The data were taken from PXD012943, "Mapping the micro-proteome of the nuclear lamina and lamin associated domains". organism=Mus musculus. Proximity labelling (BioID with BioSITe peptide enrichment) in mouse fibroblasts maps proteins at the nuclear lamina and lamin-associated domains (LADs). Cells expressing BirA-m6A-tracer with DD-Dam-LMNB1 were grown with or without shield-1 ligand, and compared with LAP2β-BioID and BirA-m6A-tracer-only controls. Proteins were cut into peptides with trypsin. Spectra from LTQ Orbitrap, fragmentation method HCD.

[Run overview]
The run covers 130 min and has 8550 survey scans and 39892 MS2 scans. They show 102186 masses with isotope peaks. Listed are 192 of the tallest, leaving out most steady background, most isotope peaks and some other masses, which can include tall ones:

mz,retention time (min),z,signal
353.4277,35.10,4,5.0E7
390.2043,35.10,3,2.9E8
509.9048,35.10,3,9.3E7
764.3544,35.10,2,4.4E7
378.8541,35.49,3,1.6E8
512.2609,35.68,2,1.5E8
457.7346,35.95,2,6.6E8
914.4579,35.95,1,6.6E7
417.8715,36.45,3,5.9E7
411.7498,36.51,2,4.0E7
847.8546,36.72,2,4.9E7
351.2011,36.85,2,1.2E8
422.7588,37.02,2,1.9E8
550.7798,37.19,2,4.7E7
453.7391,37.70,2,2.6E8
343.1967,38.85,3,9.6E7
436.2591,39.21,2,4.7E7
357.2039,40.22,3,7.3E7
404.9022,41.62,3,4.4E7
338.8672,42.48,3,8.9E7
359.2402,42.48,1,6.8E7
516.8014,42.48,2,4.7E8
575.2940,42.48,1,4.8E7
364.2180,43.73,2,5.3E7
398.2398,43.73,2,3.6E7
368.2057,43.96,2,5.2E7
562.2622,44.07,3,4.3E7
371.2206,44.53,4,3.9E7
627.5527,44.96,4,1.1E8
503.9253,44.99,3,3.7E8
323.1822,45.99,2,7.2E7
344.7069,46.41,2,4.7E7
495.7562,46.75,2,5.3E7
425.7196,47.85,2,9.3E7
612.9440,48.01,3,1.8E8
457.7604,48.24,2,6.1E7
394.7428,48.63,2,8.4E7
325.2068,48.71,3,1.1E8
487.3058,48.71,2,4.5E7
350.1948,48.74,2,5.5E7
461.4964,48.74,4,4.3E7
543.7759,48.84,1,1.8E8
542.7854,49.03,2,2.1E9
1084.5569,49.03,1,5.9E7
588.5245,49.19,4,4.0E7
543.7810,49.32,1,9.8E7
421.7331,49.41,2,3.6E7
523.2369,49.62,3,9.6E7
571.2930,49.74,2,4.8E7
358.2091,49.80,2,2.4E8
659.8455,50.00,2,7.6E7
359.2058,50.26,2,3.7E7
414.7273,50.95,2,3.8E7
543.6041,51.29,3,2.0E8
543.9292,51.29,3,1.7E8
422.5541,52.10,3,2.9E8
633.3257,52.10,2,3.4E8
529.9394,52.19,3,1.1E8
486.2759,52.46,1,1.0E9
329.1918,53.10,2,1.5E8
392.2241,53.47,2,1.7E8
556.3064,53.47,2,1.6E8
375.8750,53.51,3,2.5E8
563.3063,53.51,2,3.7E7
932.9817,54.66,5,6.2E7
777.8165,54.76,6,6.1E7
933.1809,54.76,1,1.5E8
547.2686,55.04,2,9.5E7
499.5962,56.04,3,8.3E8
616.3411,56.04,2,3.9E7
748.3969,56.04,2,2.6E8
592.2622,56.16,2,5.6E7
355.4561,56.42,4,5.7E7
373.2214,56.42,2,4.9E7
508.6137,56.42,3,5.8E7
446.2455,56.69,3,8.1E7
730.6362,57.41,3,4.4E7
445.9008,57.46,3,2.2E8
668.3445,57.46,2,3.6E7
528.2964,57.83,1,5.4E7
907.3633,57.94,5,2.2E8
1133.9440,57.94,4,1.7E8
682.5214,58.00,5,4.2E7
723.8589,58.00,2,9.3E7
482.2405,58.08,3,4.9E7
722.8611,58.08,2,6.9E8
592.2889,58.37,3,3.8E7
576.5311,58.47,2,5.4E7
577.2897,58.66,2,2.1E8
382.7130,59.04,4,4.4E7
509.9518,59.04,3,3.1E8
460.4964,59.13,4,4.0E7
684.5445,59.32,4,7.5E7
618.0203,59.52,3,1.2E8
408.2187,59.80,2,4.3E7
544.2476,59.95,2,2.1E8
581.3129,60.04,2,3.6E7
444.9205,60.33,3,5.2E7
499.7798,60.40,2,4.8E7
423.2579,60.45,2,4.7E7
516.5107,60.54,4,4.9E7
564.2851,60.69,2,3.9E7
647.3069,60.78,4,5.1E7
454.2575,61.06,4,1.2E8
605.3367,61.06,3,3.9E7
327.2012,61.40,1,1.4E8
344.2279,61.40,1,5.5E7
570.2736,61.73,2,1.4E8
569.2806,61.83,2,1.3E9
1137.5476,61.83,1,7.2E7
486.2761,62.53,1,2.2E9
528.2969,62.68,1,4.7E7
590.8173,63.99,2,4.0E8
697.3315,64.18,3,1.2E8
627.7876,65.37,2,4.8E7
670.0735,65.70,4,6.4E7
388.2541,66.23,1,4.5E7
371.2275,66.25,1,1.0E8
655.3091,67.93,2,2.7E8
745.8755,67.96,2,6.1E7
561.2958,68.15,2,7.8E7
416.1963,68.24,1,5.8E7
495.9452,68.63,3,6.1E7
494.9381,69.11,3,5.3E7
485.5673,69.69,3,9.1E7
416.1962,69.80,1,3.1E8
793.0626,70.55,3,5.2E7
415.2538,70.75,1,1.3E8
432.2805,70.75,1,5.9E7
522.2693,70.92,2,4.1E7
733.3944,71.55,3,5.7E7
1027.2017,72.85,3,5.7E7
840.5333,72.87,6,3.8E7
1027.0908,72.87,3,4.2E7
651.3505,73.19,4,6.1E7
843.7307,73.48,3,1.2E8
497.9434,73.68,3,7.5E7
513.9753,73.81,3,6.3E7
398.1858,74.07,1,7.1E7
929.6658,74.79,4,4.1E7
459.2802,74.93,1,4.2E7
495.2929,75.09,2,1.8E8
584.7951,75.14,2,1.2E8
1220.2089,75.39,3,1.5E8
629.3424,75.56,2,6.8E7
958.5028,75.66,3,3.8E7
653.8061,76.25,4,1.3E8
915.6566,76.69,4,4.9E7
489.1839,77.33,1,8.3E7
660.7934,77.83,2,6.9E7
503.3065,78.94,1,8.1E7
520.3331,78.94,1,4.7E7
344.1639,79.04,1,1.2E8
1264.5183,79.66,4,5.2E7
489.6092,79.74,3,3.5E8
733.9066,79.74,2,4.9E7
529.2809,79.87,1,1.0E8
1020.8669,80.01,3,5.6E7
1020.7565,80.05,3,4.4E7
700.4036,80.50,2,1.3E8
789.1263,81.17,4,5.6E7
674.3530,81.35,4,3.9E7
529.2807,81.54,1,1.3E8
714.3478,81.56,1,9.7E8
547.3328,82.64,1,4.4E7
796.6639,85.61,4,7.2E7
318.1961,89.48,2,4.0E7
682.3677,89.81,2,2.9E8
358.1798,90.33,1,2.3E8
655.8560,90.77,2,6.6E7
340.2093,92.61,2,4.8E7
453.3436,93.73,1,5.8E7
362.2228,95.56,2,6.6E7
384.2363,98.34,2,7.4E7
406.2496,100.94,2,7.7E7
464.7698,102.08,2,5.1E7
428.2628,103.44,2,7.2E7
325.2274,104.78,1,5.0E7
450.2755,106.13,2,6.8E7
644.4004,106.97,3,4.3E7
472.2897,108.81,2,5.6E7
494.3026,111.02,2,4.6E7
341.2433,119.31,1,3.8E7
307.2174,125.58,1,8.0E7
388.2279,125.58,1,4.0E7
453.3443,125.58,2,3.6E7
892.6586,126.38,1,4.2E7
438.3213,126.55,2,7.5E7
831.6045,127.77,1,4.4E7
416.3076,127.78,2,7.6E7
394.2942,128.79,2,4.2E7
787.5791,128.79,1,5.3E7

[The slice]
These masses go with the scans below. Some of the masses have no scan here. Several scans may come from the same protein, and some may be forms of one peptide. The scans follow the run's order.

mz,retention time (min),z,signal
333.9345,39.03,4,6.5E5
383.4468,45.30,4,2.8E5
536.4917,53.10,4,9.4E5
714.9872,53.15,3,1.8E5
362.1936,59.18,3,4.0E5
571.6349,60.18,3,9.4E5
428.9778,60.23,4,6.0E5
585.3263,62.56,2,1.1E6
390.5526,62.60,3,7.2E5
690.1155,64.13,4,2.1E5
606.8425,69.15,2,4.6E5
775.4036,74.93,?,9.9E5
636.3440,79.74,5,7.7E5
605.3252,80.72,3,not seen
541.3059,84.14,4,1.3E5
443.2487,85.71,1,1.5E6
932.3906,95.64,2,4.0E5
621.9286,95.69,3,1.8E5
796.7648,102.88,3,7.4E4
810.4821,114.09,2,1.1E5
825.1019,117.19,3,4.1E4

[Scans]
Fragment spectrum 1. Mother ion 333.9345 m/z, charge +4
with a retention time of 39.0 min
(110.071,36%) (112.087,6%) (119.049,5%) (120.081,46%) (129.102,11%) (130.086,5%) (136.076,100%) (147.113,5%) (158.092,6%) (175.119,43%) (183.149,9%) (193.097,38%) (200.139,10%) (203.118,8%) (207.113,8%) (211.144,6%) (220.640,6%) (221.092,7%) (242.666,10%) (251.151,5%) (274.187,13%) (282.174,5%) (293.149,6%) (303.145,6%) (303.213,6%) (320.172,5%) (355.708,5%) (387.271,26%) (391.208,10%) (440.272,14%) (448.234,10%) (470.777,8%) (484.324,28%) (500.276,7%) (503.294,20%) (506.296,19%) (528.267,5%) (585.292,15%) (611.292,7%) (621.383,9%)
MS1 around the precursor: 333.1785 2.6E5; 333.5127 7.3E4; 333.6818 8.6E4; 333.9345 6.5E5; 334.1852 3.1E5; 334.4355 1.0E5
Peptide candidates:
1. TGYAYRHPLVR, 99%
Fragment matches:
(110.071,36%) [H immonium] (112.087,6%) [R-17 immonium] (119.049,5%) [?] (120.081,46%) [?] (129.102,11%) [?] (130.086,5%) [?] (136.076,100%) [Y immonium] (147.113,5%) [?] (158.092,6%) [y1-17] (175.119,43%) [y1] (183.149,9%) [internal PL-28] (193.097,38%) [internal GY-28] (200.139,10%) [?] (203.118,8%) [?] (207.113,8%) [?] (211.144,6%) [internal PL] (220.640,6%) [?] (221.092,7%) [internal GY] (242.666,10%) [y4^2+] (251.151,5%) [?] (274.187,13%) [y2] (282.174,5%) [?] (293.149,6%) [?] (303.145,6%) [?] (303.213,6%) [?] (320.172,5%) [internal YR] (355.708,5%) [?] (387.271,26%) [y3] (391.208,10%) [internal AYR] (440.272,14%) [?] (448.234,10%) [?] (470.777,8%) [y7^2+] (484.324,28%) [y4] (500.276,7%) [?] (503.294,20%) [?] (506.296,19%) [y8^2+] (528.267,5%) [internal AYRH] (585.292,15%) [?] (611.292,7%) [?] (621.383,9%) [y5]

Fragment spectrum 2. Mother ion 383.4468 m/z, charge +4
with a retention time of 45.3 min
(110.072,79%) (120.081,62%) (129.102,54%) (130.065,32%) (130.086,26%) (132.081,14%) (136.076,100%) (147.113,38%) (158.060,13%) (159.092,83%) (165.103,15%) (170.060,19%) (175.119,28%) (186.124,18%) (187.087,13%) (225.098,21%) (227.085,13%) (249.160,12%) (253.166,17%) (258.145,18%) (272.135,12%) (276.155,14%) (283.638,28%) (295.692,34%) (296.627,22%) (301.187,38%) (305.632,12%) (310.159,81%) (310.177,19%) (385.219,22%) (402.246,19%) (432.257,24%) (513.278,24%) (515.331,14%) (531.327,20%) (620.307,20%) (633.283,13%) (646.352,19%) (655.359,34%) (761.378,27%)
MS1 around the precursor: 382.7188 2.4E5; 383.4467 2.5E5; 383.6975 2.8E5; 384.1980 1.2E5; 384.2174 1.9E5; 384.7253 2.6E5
Peptide candidates:
1. IRDQAWDDVERK, 95%
Fragment matches:
(110.072,79%) [?] (120.081,62%) [?] (129.102,54%) [y1-18] (130.065,32%) [?] (130.086,26%) [y1-17] (132.081,14%) [?] (136.076,100%) [?] (147.113,38%) [y1] (158.060,13%) [?] (159.092,83%) [W immonium] (165.103,15%) [?] (170.060,19%) [?] (175.119,28%) [?] (186.124,18%) [?] (187.087,13%) [?] (225.098,21%) [?] (227.085,13%) [?] (249.160,12%) [?] (253.166,17%) [b2-17] (258.145,18%) [?] (272.135,12%) [?] (276.155,14%) [?] (283.638,28%) [?] (295.692,34%) [?] (296.627,22%) [?] (301.187,38%) [?] (305.632,12%) [?] (310.159,81%) [?] (310.177,19%) [?] (385.219,22%) [b3] (402.246,19%) [?] (432.257,24%) [y3] (513.278,24%) [b4] (515.331,14%) [?] (531.327,20%) [y4] (620.307,20%) [?] (633.283,13%) [?] (646.352,19%) [y5] (655.359,34%) [?] (761.378,27%) [y6]

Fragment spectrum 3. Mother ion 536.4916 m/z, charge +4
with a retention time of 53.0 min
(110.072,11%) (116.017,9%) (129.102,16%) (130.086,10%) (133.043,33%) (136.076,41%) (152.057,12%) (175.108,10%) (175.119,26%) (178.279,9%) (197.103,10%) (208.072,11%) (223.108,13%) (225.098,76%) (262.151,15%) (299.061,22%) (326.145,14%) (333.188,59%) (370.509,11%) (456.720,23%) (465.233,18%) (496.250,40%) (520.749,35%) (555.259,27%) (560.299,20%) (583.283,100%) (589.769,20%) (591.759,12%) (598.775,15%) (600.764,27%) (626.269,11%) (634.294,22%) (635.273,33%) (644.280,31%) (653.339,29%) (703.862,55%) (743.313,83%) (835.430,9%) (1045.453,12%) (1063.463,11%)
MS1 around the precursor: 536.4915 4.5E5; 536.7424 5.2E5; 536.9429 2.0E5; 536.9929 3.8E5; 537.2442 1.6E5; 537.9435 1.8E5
Peptide candidates:
1. SHTGERPFQC(+57.02)SLC(+57.02)SYASR, 99%
Fragment matches:
(110.072,11%) [H immonium] (116.017,9%) [?] (129.102,16%) [?] (130.086,10%) [?] (133.043,33%) [C(cam) immonium] (136.076,41%) [Y immonium] (152.057,12%) [?] (175.108,10%) [?] (175.119,26%) [y1] (178.279,9%) [?] (197.103,10%) [a2] (208.072,11%) [?] (223.108,13%) [?] (225.098,76%) [b2] (262.151,15%) [y2] (299.061,22%) [?] (326.145,14%) [b3] (333.188,59%) [y3] (370.509,11%) [?] (456.720,23%) [b8^2+] (465.233,18%) [?] (496.250,40%) [y4] (520.749,35%) [b9^2+] (555.259,27%) [?] (560.299,20%) [?] (583.283,100%) [y5] (589.769,20%) [?] (591.759,12%) [b10-18^2+] (598.775,15%) [?] (600.764,27%) [b10^2+] (626.269,11%) [?] (634.294,22%) [?] (635.273,33%) [b11-18^2+] (644.280,31%) [b11^2+] (653.339,29%) [?] (703.862,55%) [?] (743.313,83%) [y6] (835.430,9%) [?] (1045.453,12%) [?] (1063.463,11%) [?]

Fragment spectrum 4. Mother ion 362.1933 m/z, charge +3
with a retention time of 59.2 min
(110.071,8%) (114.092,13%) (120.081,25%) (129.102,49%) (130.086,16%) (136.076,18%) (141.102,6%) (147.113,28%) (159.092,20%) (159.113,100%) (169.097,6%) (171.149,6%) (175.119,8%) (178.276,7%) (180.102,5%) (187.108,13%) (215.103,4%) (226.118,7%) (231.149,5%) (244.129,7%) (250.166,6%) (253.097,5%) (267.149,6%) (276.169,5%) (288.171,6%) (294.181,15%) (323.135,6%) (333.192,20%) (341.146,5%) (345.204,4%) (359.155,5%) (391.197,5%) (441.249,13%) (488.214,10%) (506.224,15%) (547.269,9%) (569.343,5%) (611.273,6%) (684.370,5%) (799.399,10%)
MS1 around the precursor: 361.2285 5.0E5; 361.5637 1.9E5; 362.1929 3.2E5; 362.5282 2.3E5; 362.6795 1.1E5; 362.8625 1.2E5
Peptide candidates:
1. SVVDDKFFK, 99%
Fragment matches:
(110.071,8%) [?] (114.092,13%) [?] (120.081,25%) [F immonium] (129.102,49%) [y1-18] (130.086,16%) [y1-17] (136.076,18%) [?] (141.102,6%) [?] (147.113,28%) [y1] (159.092,20%) [?] (159.113,100%) [a2] (169.097,6%) [b2-18] (171.149,6%) [?] (175.119,8%) [?] (178.276,7%) [?] (180.102,5%) [?] (187.108,13%) [b2] (215.103,4%) [internal VD] (226.118,7%) [?] (231.149,5%) [?] (244.129,7%) [internal DK] (250.166,6%) [?] (253.097,5%) [?] (267.149,6%) [?] (276.169,5%) [y2-18] (288.171,6%) [?] (294.181,15%) [y2] (323.135,6%) [?] (333.192,20%) [?] (341.146,5%) [?] (345.204,4%) [?] (359.155,5%) [internal DDK] (391.197,5%) [y6-18^2+] (441.249,13%) [y3] (488.214,10%) [?] (506.224,15%) [internal DDKF] (547.269,9%) [?] (569.343,5%) [y4] (611.273,6%) [?] (684.370,5%) [y5] (799.399,10%) [y6]

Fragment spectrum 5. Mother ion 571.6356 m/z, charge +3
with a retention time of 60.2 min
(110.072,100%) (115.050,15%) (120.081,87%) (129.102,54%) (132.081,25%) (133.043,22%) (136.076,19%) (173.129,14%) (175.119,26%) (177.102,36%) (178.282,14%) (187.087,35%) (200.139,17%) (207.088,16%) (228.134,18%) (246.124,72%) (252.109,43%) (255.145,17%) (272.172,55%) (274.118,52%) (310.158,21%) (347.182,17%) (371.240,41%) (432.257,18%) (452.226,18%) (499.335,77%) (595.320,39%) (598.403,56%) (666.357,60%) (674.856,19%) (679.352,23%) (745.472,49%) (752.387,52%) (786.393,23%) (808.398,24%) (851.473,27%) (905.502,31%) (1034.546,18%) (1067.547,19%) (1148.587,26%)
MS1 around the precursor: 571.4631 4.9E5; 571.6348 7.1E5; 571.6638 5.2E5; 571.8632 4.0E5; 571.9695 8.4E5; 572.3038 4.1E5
Peptide candidates:
1. HNLSLNEC(+57.02)FVKVPR, 99%
Fragment matches:
(110.072,100%) [H immonium] (115.050,15%) [?] (120.081,87%) [F immonium] (129.102,54%) [?] (132.081,25%) [?] (133.043,22%) [C(cam) immonium] (136.076,19%) [?] (173.129,14%) [?] (175.119,26%) [y1] (177.102,36%) [?] (178.282,14%) [?] (187.087,35%) [?] (200.139,17%) [internal NL-28] (207.088,16%) [?] (228.134,18%) [internal NL] (246.124,72%) [?] (252.109,43%) [b2] (255.145,17%) [y2-17] (272.172,55%) [y2] (274.118,52%) [?] (310.158,21%) [?] (347.182,17%) [b3-18] (371.240,41%) [y3] (432.257,18%) [?] (452.226,18%) [b4] (499.335,77%) [y4] (595.320,39%) [?] (598.403,56%) [y5] (666.357,60%) [?] (674.856,19%) [y11^2+] (679.352,23%) [b6] (745.472,49%) [y6] (752.387,52%) [?] (786.393,23%) [?] (808.398,24%) [b7] (851.473,27%) [?] (905.502,31%) [y7] (1034.546,18%) [y8] (1067.547,19%) [?] (1148.587,26%) [y9]
Likely interfering peptide: SWVGFSGGQHHTVC(+57.02)MDSEGKAYSLGR (5+, m/z 571.46): b2 274.118, y4 432.257, y5 595.320, y6 666.357, y8 851.473, y10 1067.547

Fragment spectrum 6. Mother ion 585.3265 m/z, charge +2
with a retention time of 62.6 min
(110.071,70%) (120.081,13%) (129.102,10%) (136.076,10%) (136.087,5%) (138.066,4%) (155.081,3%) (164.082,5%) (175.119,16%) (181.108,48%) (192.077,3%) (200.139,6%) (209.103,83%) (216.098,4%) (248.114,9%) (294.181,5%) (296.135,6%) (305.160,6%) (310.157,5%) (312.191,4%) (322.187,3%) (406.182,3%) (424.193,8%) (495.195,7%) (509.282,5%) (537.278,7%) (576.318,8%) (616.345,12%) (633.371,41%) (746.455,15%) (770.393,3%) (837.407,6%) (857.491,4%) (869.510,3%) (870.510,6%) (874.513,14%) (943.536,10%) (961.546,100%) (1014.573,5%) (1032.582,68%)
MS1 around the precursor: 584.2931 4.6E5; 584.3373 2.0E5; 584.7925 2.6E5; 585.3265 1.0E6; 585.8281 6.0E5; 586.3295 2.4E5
Peptide candidates:
1. HASQLPTLFR, 99%
Fragment matches:
(110.071,70%) [H immonium] (120.081,13%) [F immonium] (129.102,10%) [?] (136.076,10%) [?] (136.087,5%) [?] (138.066,4%) [?] (155.081,3%) [?] (164.082,5%) [?] (175.119,16%) [y1] (181.108,48%) [a2] (192.077,3%) [?] (200.139,6%) [?] (209.103,83%) [b2] (216.098,4%) [internal SQ] (248.114,9%) [?] (294.181,5%) [internal LPT-18] (296.135,6%) [b3] (305.160,6%) [y2-17] (310.157,5%) [?] (312.191,4%) [internal LPT] (322.187,3%) [y2] (406.182,3%) [b4-18] (424.193,8%) [b4] (495.195,7%) [?] (509.282,5%) [a5] (537.278,7%) [b5] (576.318,8%) [precursor-18^2+] (616.345,12%) [y5-17] (633.371,41%) [y5] (746.455,15%) [y6] (770.393,3%) [?] (837.407,6%) [?] (857.491,4%) [y7-17] (869.510,3%) [?] (870.510,6%) [?] (874.513,14%) [y7] (943.536,10%) [y8-18] (961.546,100%) [y8] (1014.573,5%) [y9-18] (1032.582,68%) [y9]

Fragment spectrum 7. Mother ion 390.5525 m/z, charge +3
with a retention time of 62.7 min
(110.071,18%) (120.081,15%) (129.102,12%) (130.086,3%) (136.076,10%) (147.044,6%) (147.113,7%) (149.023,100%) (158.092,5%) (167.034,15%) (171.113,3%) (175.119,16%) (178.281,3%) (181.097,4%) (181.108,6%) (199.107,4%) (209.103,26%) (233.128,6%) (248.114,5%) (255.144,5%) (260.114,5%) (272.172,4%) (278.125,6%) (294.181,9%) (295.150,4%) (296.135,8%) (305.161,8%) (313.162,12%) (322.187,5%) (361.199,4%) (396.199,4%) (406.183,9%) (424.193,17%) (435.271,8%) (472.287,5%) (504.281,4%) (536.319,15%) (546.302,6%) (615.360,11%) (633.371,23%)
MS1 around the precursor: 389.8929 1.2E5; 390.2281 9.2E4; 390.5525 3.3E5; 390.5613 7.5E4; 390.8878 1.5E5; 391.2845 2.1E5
The same neutral mass as scan 6, in a different charge state and at about the same time. Recurring here: that scan's b2, b3, b4, y1, y2 and y5.
Peptide candidates:
1. HASQLPTLFR, 99%
Fragment matches:
(110.071,18%) [H immonium] (120.081,15%) [F immonium] (129.102,12%) [?] (130.086,3%) [?] (136.076,10%) [?] (147.044,6%) [?] (147.113,7%) [?] (149.023,100%) [?] (158.092,5%) [y1-17] (167.034,15%) [?] (171.113,3%) [internal PT-28] (175.119,16%) [y1] (178.281,3%) [?] (181.097,4%) [internal PT-18] (181.108,6%) [a2] (199.107,4%) [internal PT] (209.103,26%) [b2] (233.128,6%) [?] (248.114,5%) [?] (255.144,5%) [?] (260.114,5%) [?] (272.172,4%) [?] (278.125,6%) [b3-18] (294.181,9%) [?] (295.150,4%) [?] (296.135,8%) [b3] (305.161,8%) [y2-17] (313.162,12%) [?] (322.187,5%) [y2] (361.199,4%) [?] (396.199,4%) [a4] (406.183,9%) [b4-18] (424.193,17%) [b4] (435.271,8%) [y3] (472.287,5%) [?] (504.281,4%) [?] (536.319,15%) [y4] (546.302,6%) [?] (615.360,11%) [y5-18] (633.371,23%) [y5]

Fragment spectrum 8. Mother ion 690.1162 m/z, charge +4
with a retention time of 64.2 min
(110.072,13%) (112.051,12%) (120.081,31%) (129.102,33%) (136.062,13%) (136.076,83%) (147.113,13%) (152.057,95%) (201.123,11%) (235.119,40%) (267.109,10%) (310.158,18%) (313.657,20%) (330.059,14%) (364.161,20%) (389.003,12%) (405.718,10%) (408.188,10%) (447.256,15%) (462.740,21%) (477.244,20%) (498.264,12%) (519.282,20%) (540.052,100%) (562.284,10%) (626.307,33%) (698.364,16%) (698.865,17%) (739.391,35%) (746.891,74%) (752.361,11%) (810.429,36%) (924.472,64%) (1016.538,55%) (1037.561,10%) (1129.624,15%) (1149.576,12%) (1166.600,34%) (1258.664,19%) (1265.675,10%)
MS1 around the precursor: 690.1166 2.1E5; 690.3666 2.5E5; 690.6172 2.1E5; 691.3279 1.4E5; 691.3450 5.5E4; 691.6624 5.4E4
Peptide candidates:
1. YHRELAPGLTGSEWTRTVLTLNSR, 60%
Fragment matches:
(110.072,13%) [H immonium] (112.051,12%) [?] (120.081,31%) [?] (129.102,33%) [?] (136.062,13%) [?] (136.076,83%) [Y immonium] (147.113,13%) [?] (152.057,95%) [?] (201.123,11%) [?] (235.119,40%) [?] (267.109,10%) [?] (310.158,18%) [?] (313.657,20%) [?] (330.059,14%) [?] (364.161,20%) [?] (389.003,12%) [?] (405.718,10%) [?] (408.188,10%) [?] (447.256,15%) [?] (462.740,21%) [b8^2+] (477.244,20%) [?] (498.264,12%) [?] (519.282,20%) [b9^2+] (540.052,100%) [?] (562.284,10%) [?] (626.307,33%) [?] (698.364,16%) [?] (698.865,17%) [?] (739.391,35%) [?] (746.891,74%) [?] (752.361,11%) [?] (810.429,36%) [y14^2+] (924.472,64%) [b8] (1016.538,55%) [?] (1037.561,10%) [b9] (1129.624,15%) [?] (1149.576,12%) [?] (1166.600,34%) [?] (1258.664,19%) [?] (1265.675,10%) [?]

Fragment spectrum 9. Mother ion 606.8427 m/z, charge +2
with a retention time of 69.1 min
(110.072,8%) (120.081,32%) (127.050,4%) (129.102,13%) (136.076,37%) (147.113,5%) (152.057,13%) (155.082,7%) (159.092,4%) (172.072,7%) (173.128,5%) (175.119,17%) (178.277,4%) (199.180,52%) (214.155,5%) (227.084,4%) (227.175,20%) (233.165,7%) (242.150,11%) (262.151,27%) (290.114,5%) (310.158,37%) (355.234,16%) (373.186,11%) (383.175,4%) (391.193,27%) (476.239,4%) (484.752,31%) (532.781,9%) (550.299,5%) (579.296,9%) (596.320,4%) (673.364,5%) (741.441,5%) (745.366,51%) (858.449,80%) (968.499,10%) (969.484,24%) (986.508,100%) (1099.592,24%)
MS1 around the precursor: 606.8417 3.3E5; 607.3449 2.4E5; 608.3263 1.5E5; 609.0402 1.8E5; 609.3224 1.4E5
Peptide candidates:
1. ILQLK(+226.08)ESR, 90%
Fragment matches:
(110.072,8%) [?] (120.081,32%) [?] (127.050,4%) [?] (129.102,13%) [?] (136.076,37%) [?] (147.113,5%) [?] (152.057,13%) [?] (155.082,7%) [?] (159.092,4%) [?] (172.072,7%) [?] (173.128,5%) [?] (175.119,17%) [y1] (178.277,4%) [?] (199.180,52%) [a2] (214.155,5%) [internal LQ-28] (227.084,4%) [?] (227.175,20%) [b2] (233.165,7%) [?] (242.150,11%) [internal LQ] (262.151,27%) [y2] (290.114,5%) [?] (310.158,37%) [?] (355.234,16%) [b3] (373.186,11%) [y4^2+] (383.175,4%) [?] (391.193,27%) [y3] (476.239,4%) [?] (484.752,31%) [y6-18^2+] (532.781,9%) [?] (550.299,5%) [y7^2+] (579.296,9%) [?] (596.320,4%) [internal QLK(+226.08)] (673.364,5%) [?] (741.441,5%) [?] (745.366,51%) [y4] (858.449,80%) [y5] (968.499,10%) [y6-18] (969.484,24%) [y6-17] (986.508,100%) [y6] (1099.592,24%) [y7]

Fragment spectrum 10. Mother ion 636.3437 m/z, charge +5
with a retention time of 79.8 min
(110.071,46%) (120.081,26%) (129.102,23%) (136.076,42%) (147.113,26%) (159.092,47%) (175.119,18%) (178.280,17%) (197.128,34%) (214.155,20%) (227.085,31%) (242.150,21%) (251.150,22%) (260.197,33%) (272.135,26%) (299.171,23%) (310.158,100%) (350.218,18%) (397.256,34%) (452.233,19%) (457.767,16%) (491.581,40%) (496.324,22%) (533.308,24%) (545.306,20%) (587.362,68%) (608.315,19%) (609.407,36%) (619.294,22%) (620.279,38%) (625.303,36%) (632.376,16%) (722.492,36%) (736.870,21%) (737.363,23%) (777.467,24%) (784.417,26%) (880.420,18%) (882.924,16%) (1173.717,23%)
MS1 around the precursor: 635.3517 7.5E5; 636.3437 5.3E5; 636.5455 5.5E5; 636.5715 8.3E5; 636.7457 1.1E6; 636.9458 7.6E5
Peptide candidates:
1. QLVARPDVVEMHDVTAQDPK(+226.08)LLVHLK, 35%
Fragment matches:
(110.071,46%) [H immonium] (120.081,26%) [?] (129.102,23%) [y1-18] (136.076,42%) [?] (147.113,26%) [y1] (159.092,47%) [?] (175.119,18%) [?] (178.280,17%) [?] (197.128,34%) [?] (214.155,20%) [a2] (227.085,31%) [?] (242.150,21%) [b2] (251.150,22%) [?] (260.197,33%) [y2] (272.135,26%) [?] (299.171,23%) [?] (310.158,100%) [?] (350.218,18%) [internal LVH] (397.256,34%) [y3] (452.233,19%) [?] (457.767,16%) [?] (491.581,40%) [?] (496.324,22%) [y4] (533.308,24%) [?] (545.306,20%) [b10-18^2+] (587.362,68%) [y8^2+] (608.315,19%) [?] (609.407,36%) [y5] (619.294,22%) [?] (620.279,38%) [?] (625.303,36%) [?] (632.376,16%) [?] (722.492,36%) [y6] (736.870,21%) [b13-18^2+] (737.363,23%) [b13-17^2+] (777.467,24%) [internal PK(+226.08)LLV] (784.417,26%) [?] (880.420,18%) [?] (882.924,16%) [?] (1173.717,23%) [y8]

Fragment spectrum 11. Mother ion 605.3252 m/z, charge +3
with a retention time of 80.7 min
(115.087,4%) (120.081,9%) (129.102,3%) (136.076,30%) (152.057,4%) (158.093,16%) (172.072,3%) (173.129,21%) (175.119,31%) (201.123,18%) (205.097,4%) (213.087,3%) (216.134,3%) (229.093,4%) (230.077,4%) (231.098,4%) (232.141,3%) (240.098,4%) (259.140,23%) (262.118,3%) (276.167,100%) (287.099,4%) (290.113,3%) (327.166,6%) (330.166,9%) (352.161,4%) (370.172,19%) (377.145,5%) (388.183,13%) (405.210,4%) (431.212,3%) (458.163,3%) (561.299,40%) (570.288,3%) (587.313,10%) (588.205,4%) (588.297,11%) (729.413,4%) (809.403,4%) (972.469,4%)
Peptide candidates:
1. SKLSLAEIYEQEYLK, 90%
Fragment matches:
(115.087,4%) [?] (120.081,9%) [?] (129.102,3%) [y1-18] (136.076,30%) [Y immonium] (152.057,4%) [?] (158.093,16%) [?] (172.072,3%) [?] (173.129,21%) [?] (175.119,31%) [?] (201.123,18%) [?] (205.097,4%) [?] (213.087,3%) [?] (216.134,3%) [b2] (229.093,4%) [?] (230.077,4%) [?] (231.098,4%) [?] (232.141,3%) [?] (240.098,4%) [?] (259.140,23%) [?] (262.118,3%) [?] (276.167,100%) [?] (287.099,4%) [?] (290.113,3%) [?] (327.166,6%) [?] (330.166,9%) [?] (352.161,4%) [?] (370.172,19%) [?] (377.145,5%) [?] (388.183,13%) [?] (405.210,4%) [y6^2+] (431.212,3%) [?] (458.163,3%) [?] (561.299,40%) [?] (570.288,3%) [?] (587.313,10%) [?] (588.205,4%) [?] (588.297,11%) [?] (729.413,4%) [b7] (809.403,4%) [y6] (972.469,4%) [y7]

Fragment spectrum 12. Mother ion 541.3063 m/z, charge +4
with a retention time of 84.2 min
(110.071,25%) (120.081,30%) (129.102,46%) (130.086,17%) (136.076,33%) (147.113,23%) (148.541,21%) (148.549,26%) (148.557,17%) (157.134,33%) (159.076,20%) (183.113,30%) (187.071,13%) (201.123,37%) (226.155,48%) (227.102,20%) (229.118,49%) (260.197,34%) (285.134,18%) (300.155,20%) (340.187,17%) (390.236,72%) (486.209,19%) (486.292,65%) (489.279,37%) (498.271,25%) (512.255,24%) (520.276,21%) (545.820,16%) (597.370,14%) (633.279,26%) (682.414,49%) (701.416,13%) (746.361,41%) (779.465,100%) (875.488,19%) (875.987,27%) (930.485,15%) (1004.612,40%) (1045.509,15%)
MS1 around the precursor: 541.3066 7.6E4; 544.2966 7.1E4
Peptide candidates:
1. LDALSNFHFIPKPPVPEIK, 99%
Fragment matches:
(110.071,25%) [H immonium] (120.081,30%) [F immonium] (129.102,46%) [y1-18] (130.086,17%) [y1-17] (136.076,33%) [?] (147.113,23%) [y1] (148.541,21%) [?] (148.549,26%) [?] (148.557,17%) [?] (157.134,33%) [?] (159.076,20%) [internal DA-28] (183.113,30%) [?] (187.071,13%) [internal DA] (201.123,37%) [a2] (226.155,48%) [internal PK] (227.102,20%) [internal PE] (229.118,49%) [b2] (260.197,34%) [y2] (285.134,18%) [internal FH] (300.155,20%) [b3] (340.187,17%) [internal PEI] (390.236,72%) [y7^2+] (486.209,19%) [internal SNFH] (486.292,65%) [y4] (489.279,37%) [?] (498.271,25%) [?] (512.255,24%) [?] (520.276,21%) [internal PPVPE] (545.820,16%) [?] (597.370,14%) [?] (633.279,26%) [?] (682.414,49%) [y6] (701.416,13%) [y12^2+] (746.361,41%) [?] (779.465,100%) [y7] (875.488,19%) [y15^2+] (875.987,27%) [y15^2+ isotope] (930.485,15%) [?] (1004.612,40%) [y9] (1045.509,15%) [b9]

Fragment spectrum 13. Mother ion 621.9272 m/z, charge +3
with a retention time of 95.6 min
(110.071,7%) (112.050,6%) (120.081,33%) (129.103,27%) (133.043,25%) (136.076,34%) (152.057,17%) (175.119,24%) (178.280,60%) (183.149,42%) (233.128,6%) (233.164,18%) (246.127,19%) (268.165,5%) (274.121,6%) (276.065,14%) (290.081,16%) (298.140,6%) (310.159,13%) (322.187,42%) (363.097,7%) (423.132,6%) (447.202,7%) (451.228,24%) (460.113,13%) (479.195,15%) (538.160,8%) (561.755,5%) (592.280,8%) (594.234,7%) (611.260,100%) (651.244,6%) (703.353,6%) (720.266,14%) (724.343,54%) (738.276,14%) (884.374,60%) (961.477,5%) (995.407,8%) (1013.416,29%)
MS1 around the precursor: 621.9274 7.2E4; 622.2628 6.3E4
Peptide candidates:
1. IFDC(+57.02)DSLEC(+57.02)LC(+57.02)EFR, 99%
Fragment matches:
(110.071,7%) [?] (112.050,6%) [?] (120.081,33%) [F immonium] (129.103,27%) [?] (133.043,25%) [C(cam) immonium] (136.076,34%) [?] (152.057,17%) [?] (175.119,24%) [y1] (178.280,60%) [?] (183.149,42%) [?] (233.128,6%) [?] (233.164,18%) [a2] (246.127,19%) [internal C(+57.02)L-28] (268.165,5%) [?] (274.121,6%) [internal C(+57.02)L] (276.065,14%) [internal DC(+57.02)] (290.081,16%) [internal EC(+57.02)] (298.140,6%) [?] (310.159,13%) [?] (322.187,42%) [y2] (363.097,7%) [internal C(+57.02)DS] (423.132,6%) [internal FDC(+57.02)] (447.202,7%) [?] (451.228,24%) [y3] (460.113,13%) [?] (479.195,15%) [?] (538.160,8%) [internal FDC(+57.02)D] (561.755,5%) [?] (592.280,8%) [?] (594.234,7%) [y4-17] (611.260,100%) [y4] (651.244,6%) [b5] (703.353,6%) [?] (720.266,14%) [b6-18] (724.343,54%) [y5] (738.276,14%) [b6] (884.374,60%) [y6] (961.477,5%) [?] (995.407,8%) [y7-18] (1013.416,29%) [y7]

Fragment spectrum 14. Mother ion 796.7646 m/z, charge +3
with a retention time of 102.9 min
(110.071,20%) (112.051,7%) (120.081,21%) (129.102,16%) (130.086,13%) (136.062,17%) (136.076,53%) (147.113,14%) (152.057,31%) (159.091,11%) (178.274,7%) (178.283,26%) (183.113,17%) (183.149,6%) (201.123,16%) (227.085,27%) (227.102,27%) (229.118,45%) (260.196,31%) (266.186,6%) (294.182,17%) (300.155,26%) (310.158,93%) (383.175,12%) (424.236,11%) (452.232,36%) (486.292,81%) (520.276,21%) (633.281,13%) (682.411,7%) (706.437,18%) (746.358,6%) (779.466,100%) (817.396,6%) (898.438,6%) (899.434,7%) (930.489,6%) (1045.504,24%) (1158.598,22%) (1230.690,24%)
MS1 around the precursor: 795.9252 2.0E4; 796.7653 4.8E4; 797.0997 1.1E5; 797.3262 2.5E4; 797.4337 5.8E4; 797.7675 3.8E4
Relative to scan 12, the neutral mass is about 226.08 Da heavier. Shared peaks include scan 12's b2, b3, b9, y1, y2, y4, y6 and y7. Moved by the same mass: that scan's y9 to 1230.690.
Peptide candidates:
1. LDALSNFHFIPK(+226.08)PPVPEIK, 90%
Fragment matches:
(110.071,20%) [H immonium] (112.051,7%) [?] (120.081,21%) [F immonium] (129.102,16%) [y1-18] (130.086,13%) [y1-17] (136.062,17%) [?] (136.076,53%) [?] (147.113,14%) [y1] (152.057,31%) [?] (159.091,11%) [?] (178.274,7%) [?] (178.283,26%) [?] (183.113,17%) [?] (183.149,6%) [?] (201.123,16%) [a2] (227.085,27%) [?] (227.102,27%) [internal PE] (229.118,45%) [b2] (260.196,31%) [y2] (266.186,6%) [?] (294.182,17%) [internal PPV] (300.155,26%) [b3] (310.158,93%) [?] (383.175,12%) [?] (424.236,11%) [internal PK(+226.08)-28] (452.232,36%) [internal PK(+226.08)] (486.292,81%) [y4] (520.276,21%) [internal PPVPE] (633.281,13%) [?] (682.411,7%) [y6] (706.437,18%) [?] (746.358,6%) [?] (779.466,100%) [y7] (817.396,6%) [?] (898.438,6%) [b8] (899.434,7%) [?] (930.489,6%) [?] (1045.504,24%) [b9] (1158.598,22%) [b10] (1230.690,24%) [y9]

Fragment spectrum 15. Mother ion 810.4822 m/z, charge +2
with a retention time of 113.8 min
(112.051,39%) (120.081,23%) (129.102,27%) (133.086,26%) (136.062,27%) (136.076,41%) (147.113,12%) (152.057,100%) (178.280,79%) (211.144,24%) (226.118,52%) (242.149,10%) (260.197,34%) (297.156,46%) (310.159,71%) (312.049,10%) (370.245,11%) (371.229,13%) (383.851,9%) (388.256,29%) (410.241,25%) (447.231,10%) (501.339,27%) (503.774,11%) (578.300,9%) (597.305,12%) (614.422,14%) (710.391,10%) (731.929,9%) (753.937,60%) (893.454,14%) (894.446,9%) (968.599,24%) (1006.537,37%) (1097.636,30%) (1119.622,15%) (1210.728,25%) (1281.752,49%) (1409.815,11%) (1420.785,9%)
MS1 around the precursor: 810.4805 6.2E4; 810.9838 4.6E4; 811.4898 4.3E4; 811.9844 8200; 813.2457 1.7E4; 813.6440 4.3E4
Peptide candidates:
1. IPQALEK(+226.08)ILQLK, 90%
Fragment matches:
(112.051,39%) [?] (120.081,23%) [?] (129.102,27%) [y1-18] (133.086,26%) [?] (136.062,27%) [?] (136.076,41%) [?] (147.113,12%) [y1] (152.057,100%) [?] (178.280,79%) [?] (211.144,24%) [b2] (226.118,52%) [internal PQ] (242.149,10%) [internal LQ] (260.197,34%) [y2] (297.156,46%) [internal PQA] (310.159,71%) [?] (312.049,10%) [?] (370.245,11%) [y3-18] (371.229,13%) [y3-17] (383.851,9%) [?] (388.256,29%) [y3] (410.241,25%) [b4] (447.231,10%) [?] (501.339,27%) [y4] (503.774,11%) [b7^2+] (578.300,9%) [?] (597.305,12%) [internal LEK(+226.08)] (614.422,14%) [y5] (710.391,10%) [internal LEK(+226.08)I] (731.929,9%) [?] (753.937,60%) [y11^2+] (893.454,14%) [internal PQALEK(+226.08)] (894.446,9%) [?] (968.599,24%) [y6] (1006.537,37%) [b7] (1097.636,30%) [y7] (1119.622,15%) [b8] (1210.728,25%) [y8] (1281.752,49%) [y9] (1409.815,11%) [y10] (1420.785,9%) [?]

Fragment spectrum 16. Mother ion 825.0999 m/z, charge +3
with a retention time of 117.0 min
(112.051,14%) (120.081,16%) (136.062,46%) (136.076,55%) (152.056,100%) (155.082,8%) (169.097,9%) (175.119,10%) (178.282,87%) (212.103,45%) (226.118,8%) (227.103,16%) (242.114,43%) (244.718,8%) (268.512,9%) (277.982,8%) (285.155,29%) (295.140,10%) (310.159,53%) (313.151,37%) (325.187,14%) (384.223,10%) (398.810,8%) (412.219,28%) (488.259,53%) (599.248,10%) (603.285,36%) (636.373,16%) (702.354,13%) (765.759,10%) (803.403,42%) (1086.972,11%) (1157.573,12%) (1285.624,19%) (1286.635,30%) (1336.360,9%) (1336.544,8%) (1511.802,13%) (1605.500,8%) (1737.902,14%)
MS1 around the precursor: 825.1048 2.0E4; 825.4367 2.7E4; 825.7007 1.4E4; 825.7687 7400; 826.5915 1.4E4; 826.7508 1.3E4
Peptide candidates:
1. SGPAVPNLPELIQK(+226.08)TVDQGQR, 90%
Fragment matches:
(112.051,14%) [?] (120.081,16%) [?] (136.062,46%) [?] (136.076,55%) [?] (152.056,100%) [?] (155.082,8%) [?] (169.097,9%) [?] (175.119,10%) [y1] (178.282,87%) [?] (212.103,45%) [?] (226.118,8%) [internal GPA] (227.103,16%) [?] (242.114,43%) [b3] (244.718,8%) [?] (268.512,9%) [?] (277.982,8%) [?] (285.155,29%) [a4] (295.140,10%) [b4-18] (310.159,53%) [?] (313.151,37%) [b4] (325.187,14%) [internal PNL] (384.223,10%) [a5] (398.810,8%) [?] (412.219,28%) [b5] (488.259,53%) [y4] (599.248,10%) [?] (603.285,36%) [y5] (636.373,16%) [?] (702.354,13%) [y6] (765.759,10%) [?] (803.403,42%) [y7] (1086.972,11%) [?] (1157.573,12%) [y8] (1285.624,19%) [y9] (1286.635,30%) [y9 isotope] (1336.360,9%) [?] (1336.544,8%) [?] (1511.802,13%) [y11] (1605.500,8%) [?] (1737.902,14%) [y13]

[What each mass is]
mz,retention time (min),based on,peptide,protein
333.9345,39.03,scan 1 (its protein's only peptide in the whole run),TGYAYRHPLVR,Add3 (rests on one peptide)
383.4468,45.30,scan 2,IRDQAWDDVERK,Mphosph10
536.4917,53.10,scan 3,SHTGERPFQC(+57.02)SLC(+57.02)SYASR,Ctcf
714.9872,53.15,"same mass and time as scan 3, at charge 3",SHTGERPFQC(+57.02)SLC(+57.02)SYASR,Ctcf
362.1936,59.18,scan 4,SVVDDKFFK,Mphosph10
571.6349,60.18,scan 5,HNLSLNEC(+57.02)FVKVPR,Foxc1 (or a close relative)
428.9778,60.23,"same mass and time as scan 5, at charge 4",HNLSLNEC(+57.02)FVKVPR,Foxc1 (or a close relative)
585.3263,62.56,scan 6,HASQLPTLFR,Pelp1
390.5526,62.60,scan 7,HASQLPTLFR,Pelp1
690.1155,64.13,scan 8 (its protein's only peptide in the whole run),YHRELAPGLTGSEWTRTVLTLNSR (uncertain),"Ambra1, if the peptide is right (rests on one peptide)"
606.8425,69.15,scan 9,ILQLK(+226.08)ESR,Sf3b2
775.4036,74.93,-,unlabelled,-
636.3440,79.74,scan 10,QLVARPDVVEMHDVTAQDPK(+226.08)LLVHLK (only a guess),"Sf3b2, if the peptide is right"
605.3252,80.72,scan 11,SKLSLAEIYEQEYLK,Mphosph10
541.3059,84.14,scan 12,LDALSNFHFIPKPPVPEIK,Mphosph10
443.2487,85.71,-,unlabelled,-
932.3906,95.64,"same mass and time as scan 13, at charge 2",IFDC(+57.02)DSLEC(+57.02)LC(+57.02)EFR,Pak1ip1
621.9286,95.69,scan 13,IFDC(+57.02)DSLEC(+57.02)LC(+57.02)EFR,Pak1ip1
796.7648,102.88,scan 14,LDALSNFHFIPK(+226.08)PPVPEIK,Mphosph10
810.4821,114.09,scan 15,IPQALEK(+226.08)ILQLK,Sf3b2
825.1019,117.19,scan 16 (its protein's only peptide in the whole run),SGPAVPNLPELIQK(+226.08)TVDQGQR,Cep192 (rests on one peptide)

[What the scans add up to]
- Scans 2, 4, 11, 12 and 14: 4 peptides of U3 small nucleolar ribonucleoprotein protein MPP10 (Mphosph10, Q810V0). These scans cover residues 199-207, 434-445, 466-480 and 508-526 of its 681 residues.
- Scans 9 and 15: 2 peptides of Splicing factor 3B subunit 2 (Sf3b2, Q3UJB0). These scans cover residues 252-266 of its 878 residues. Scan 10 may belong here too.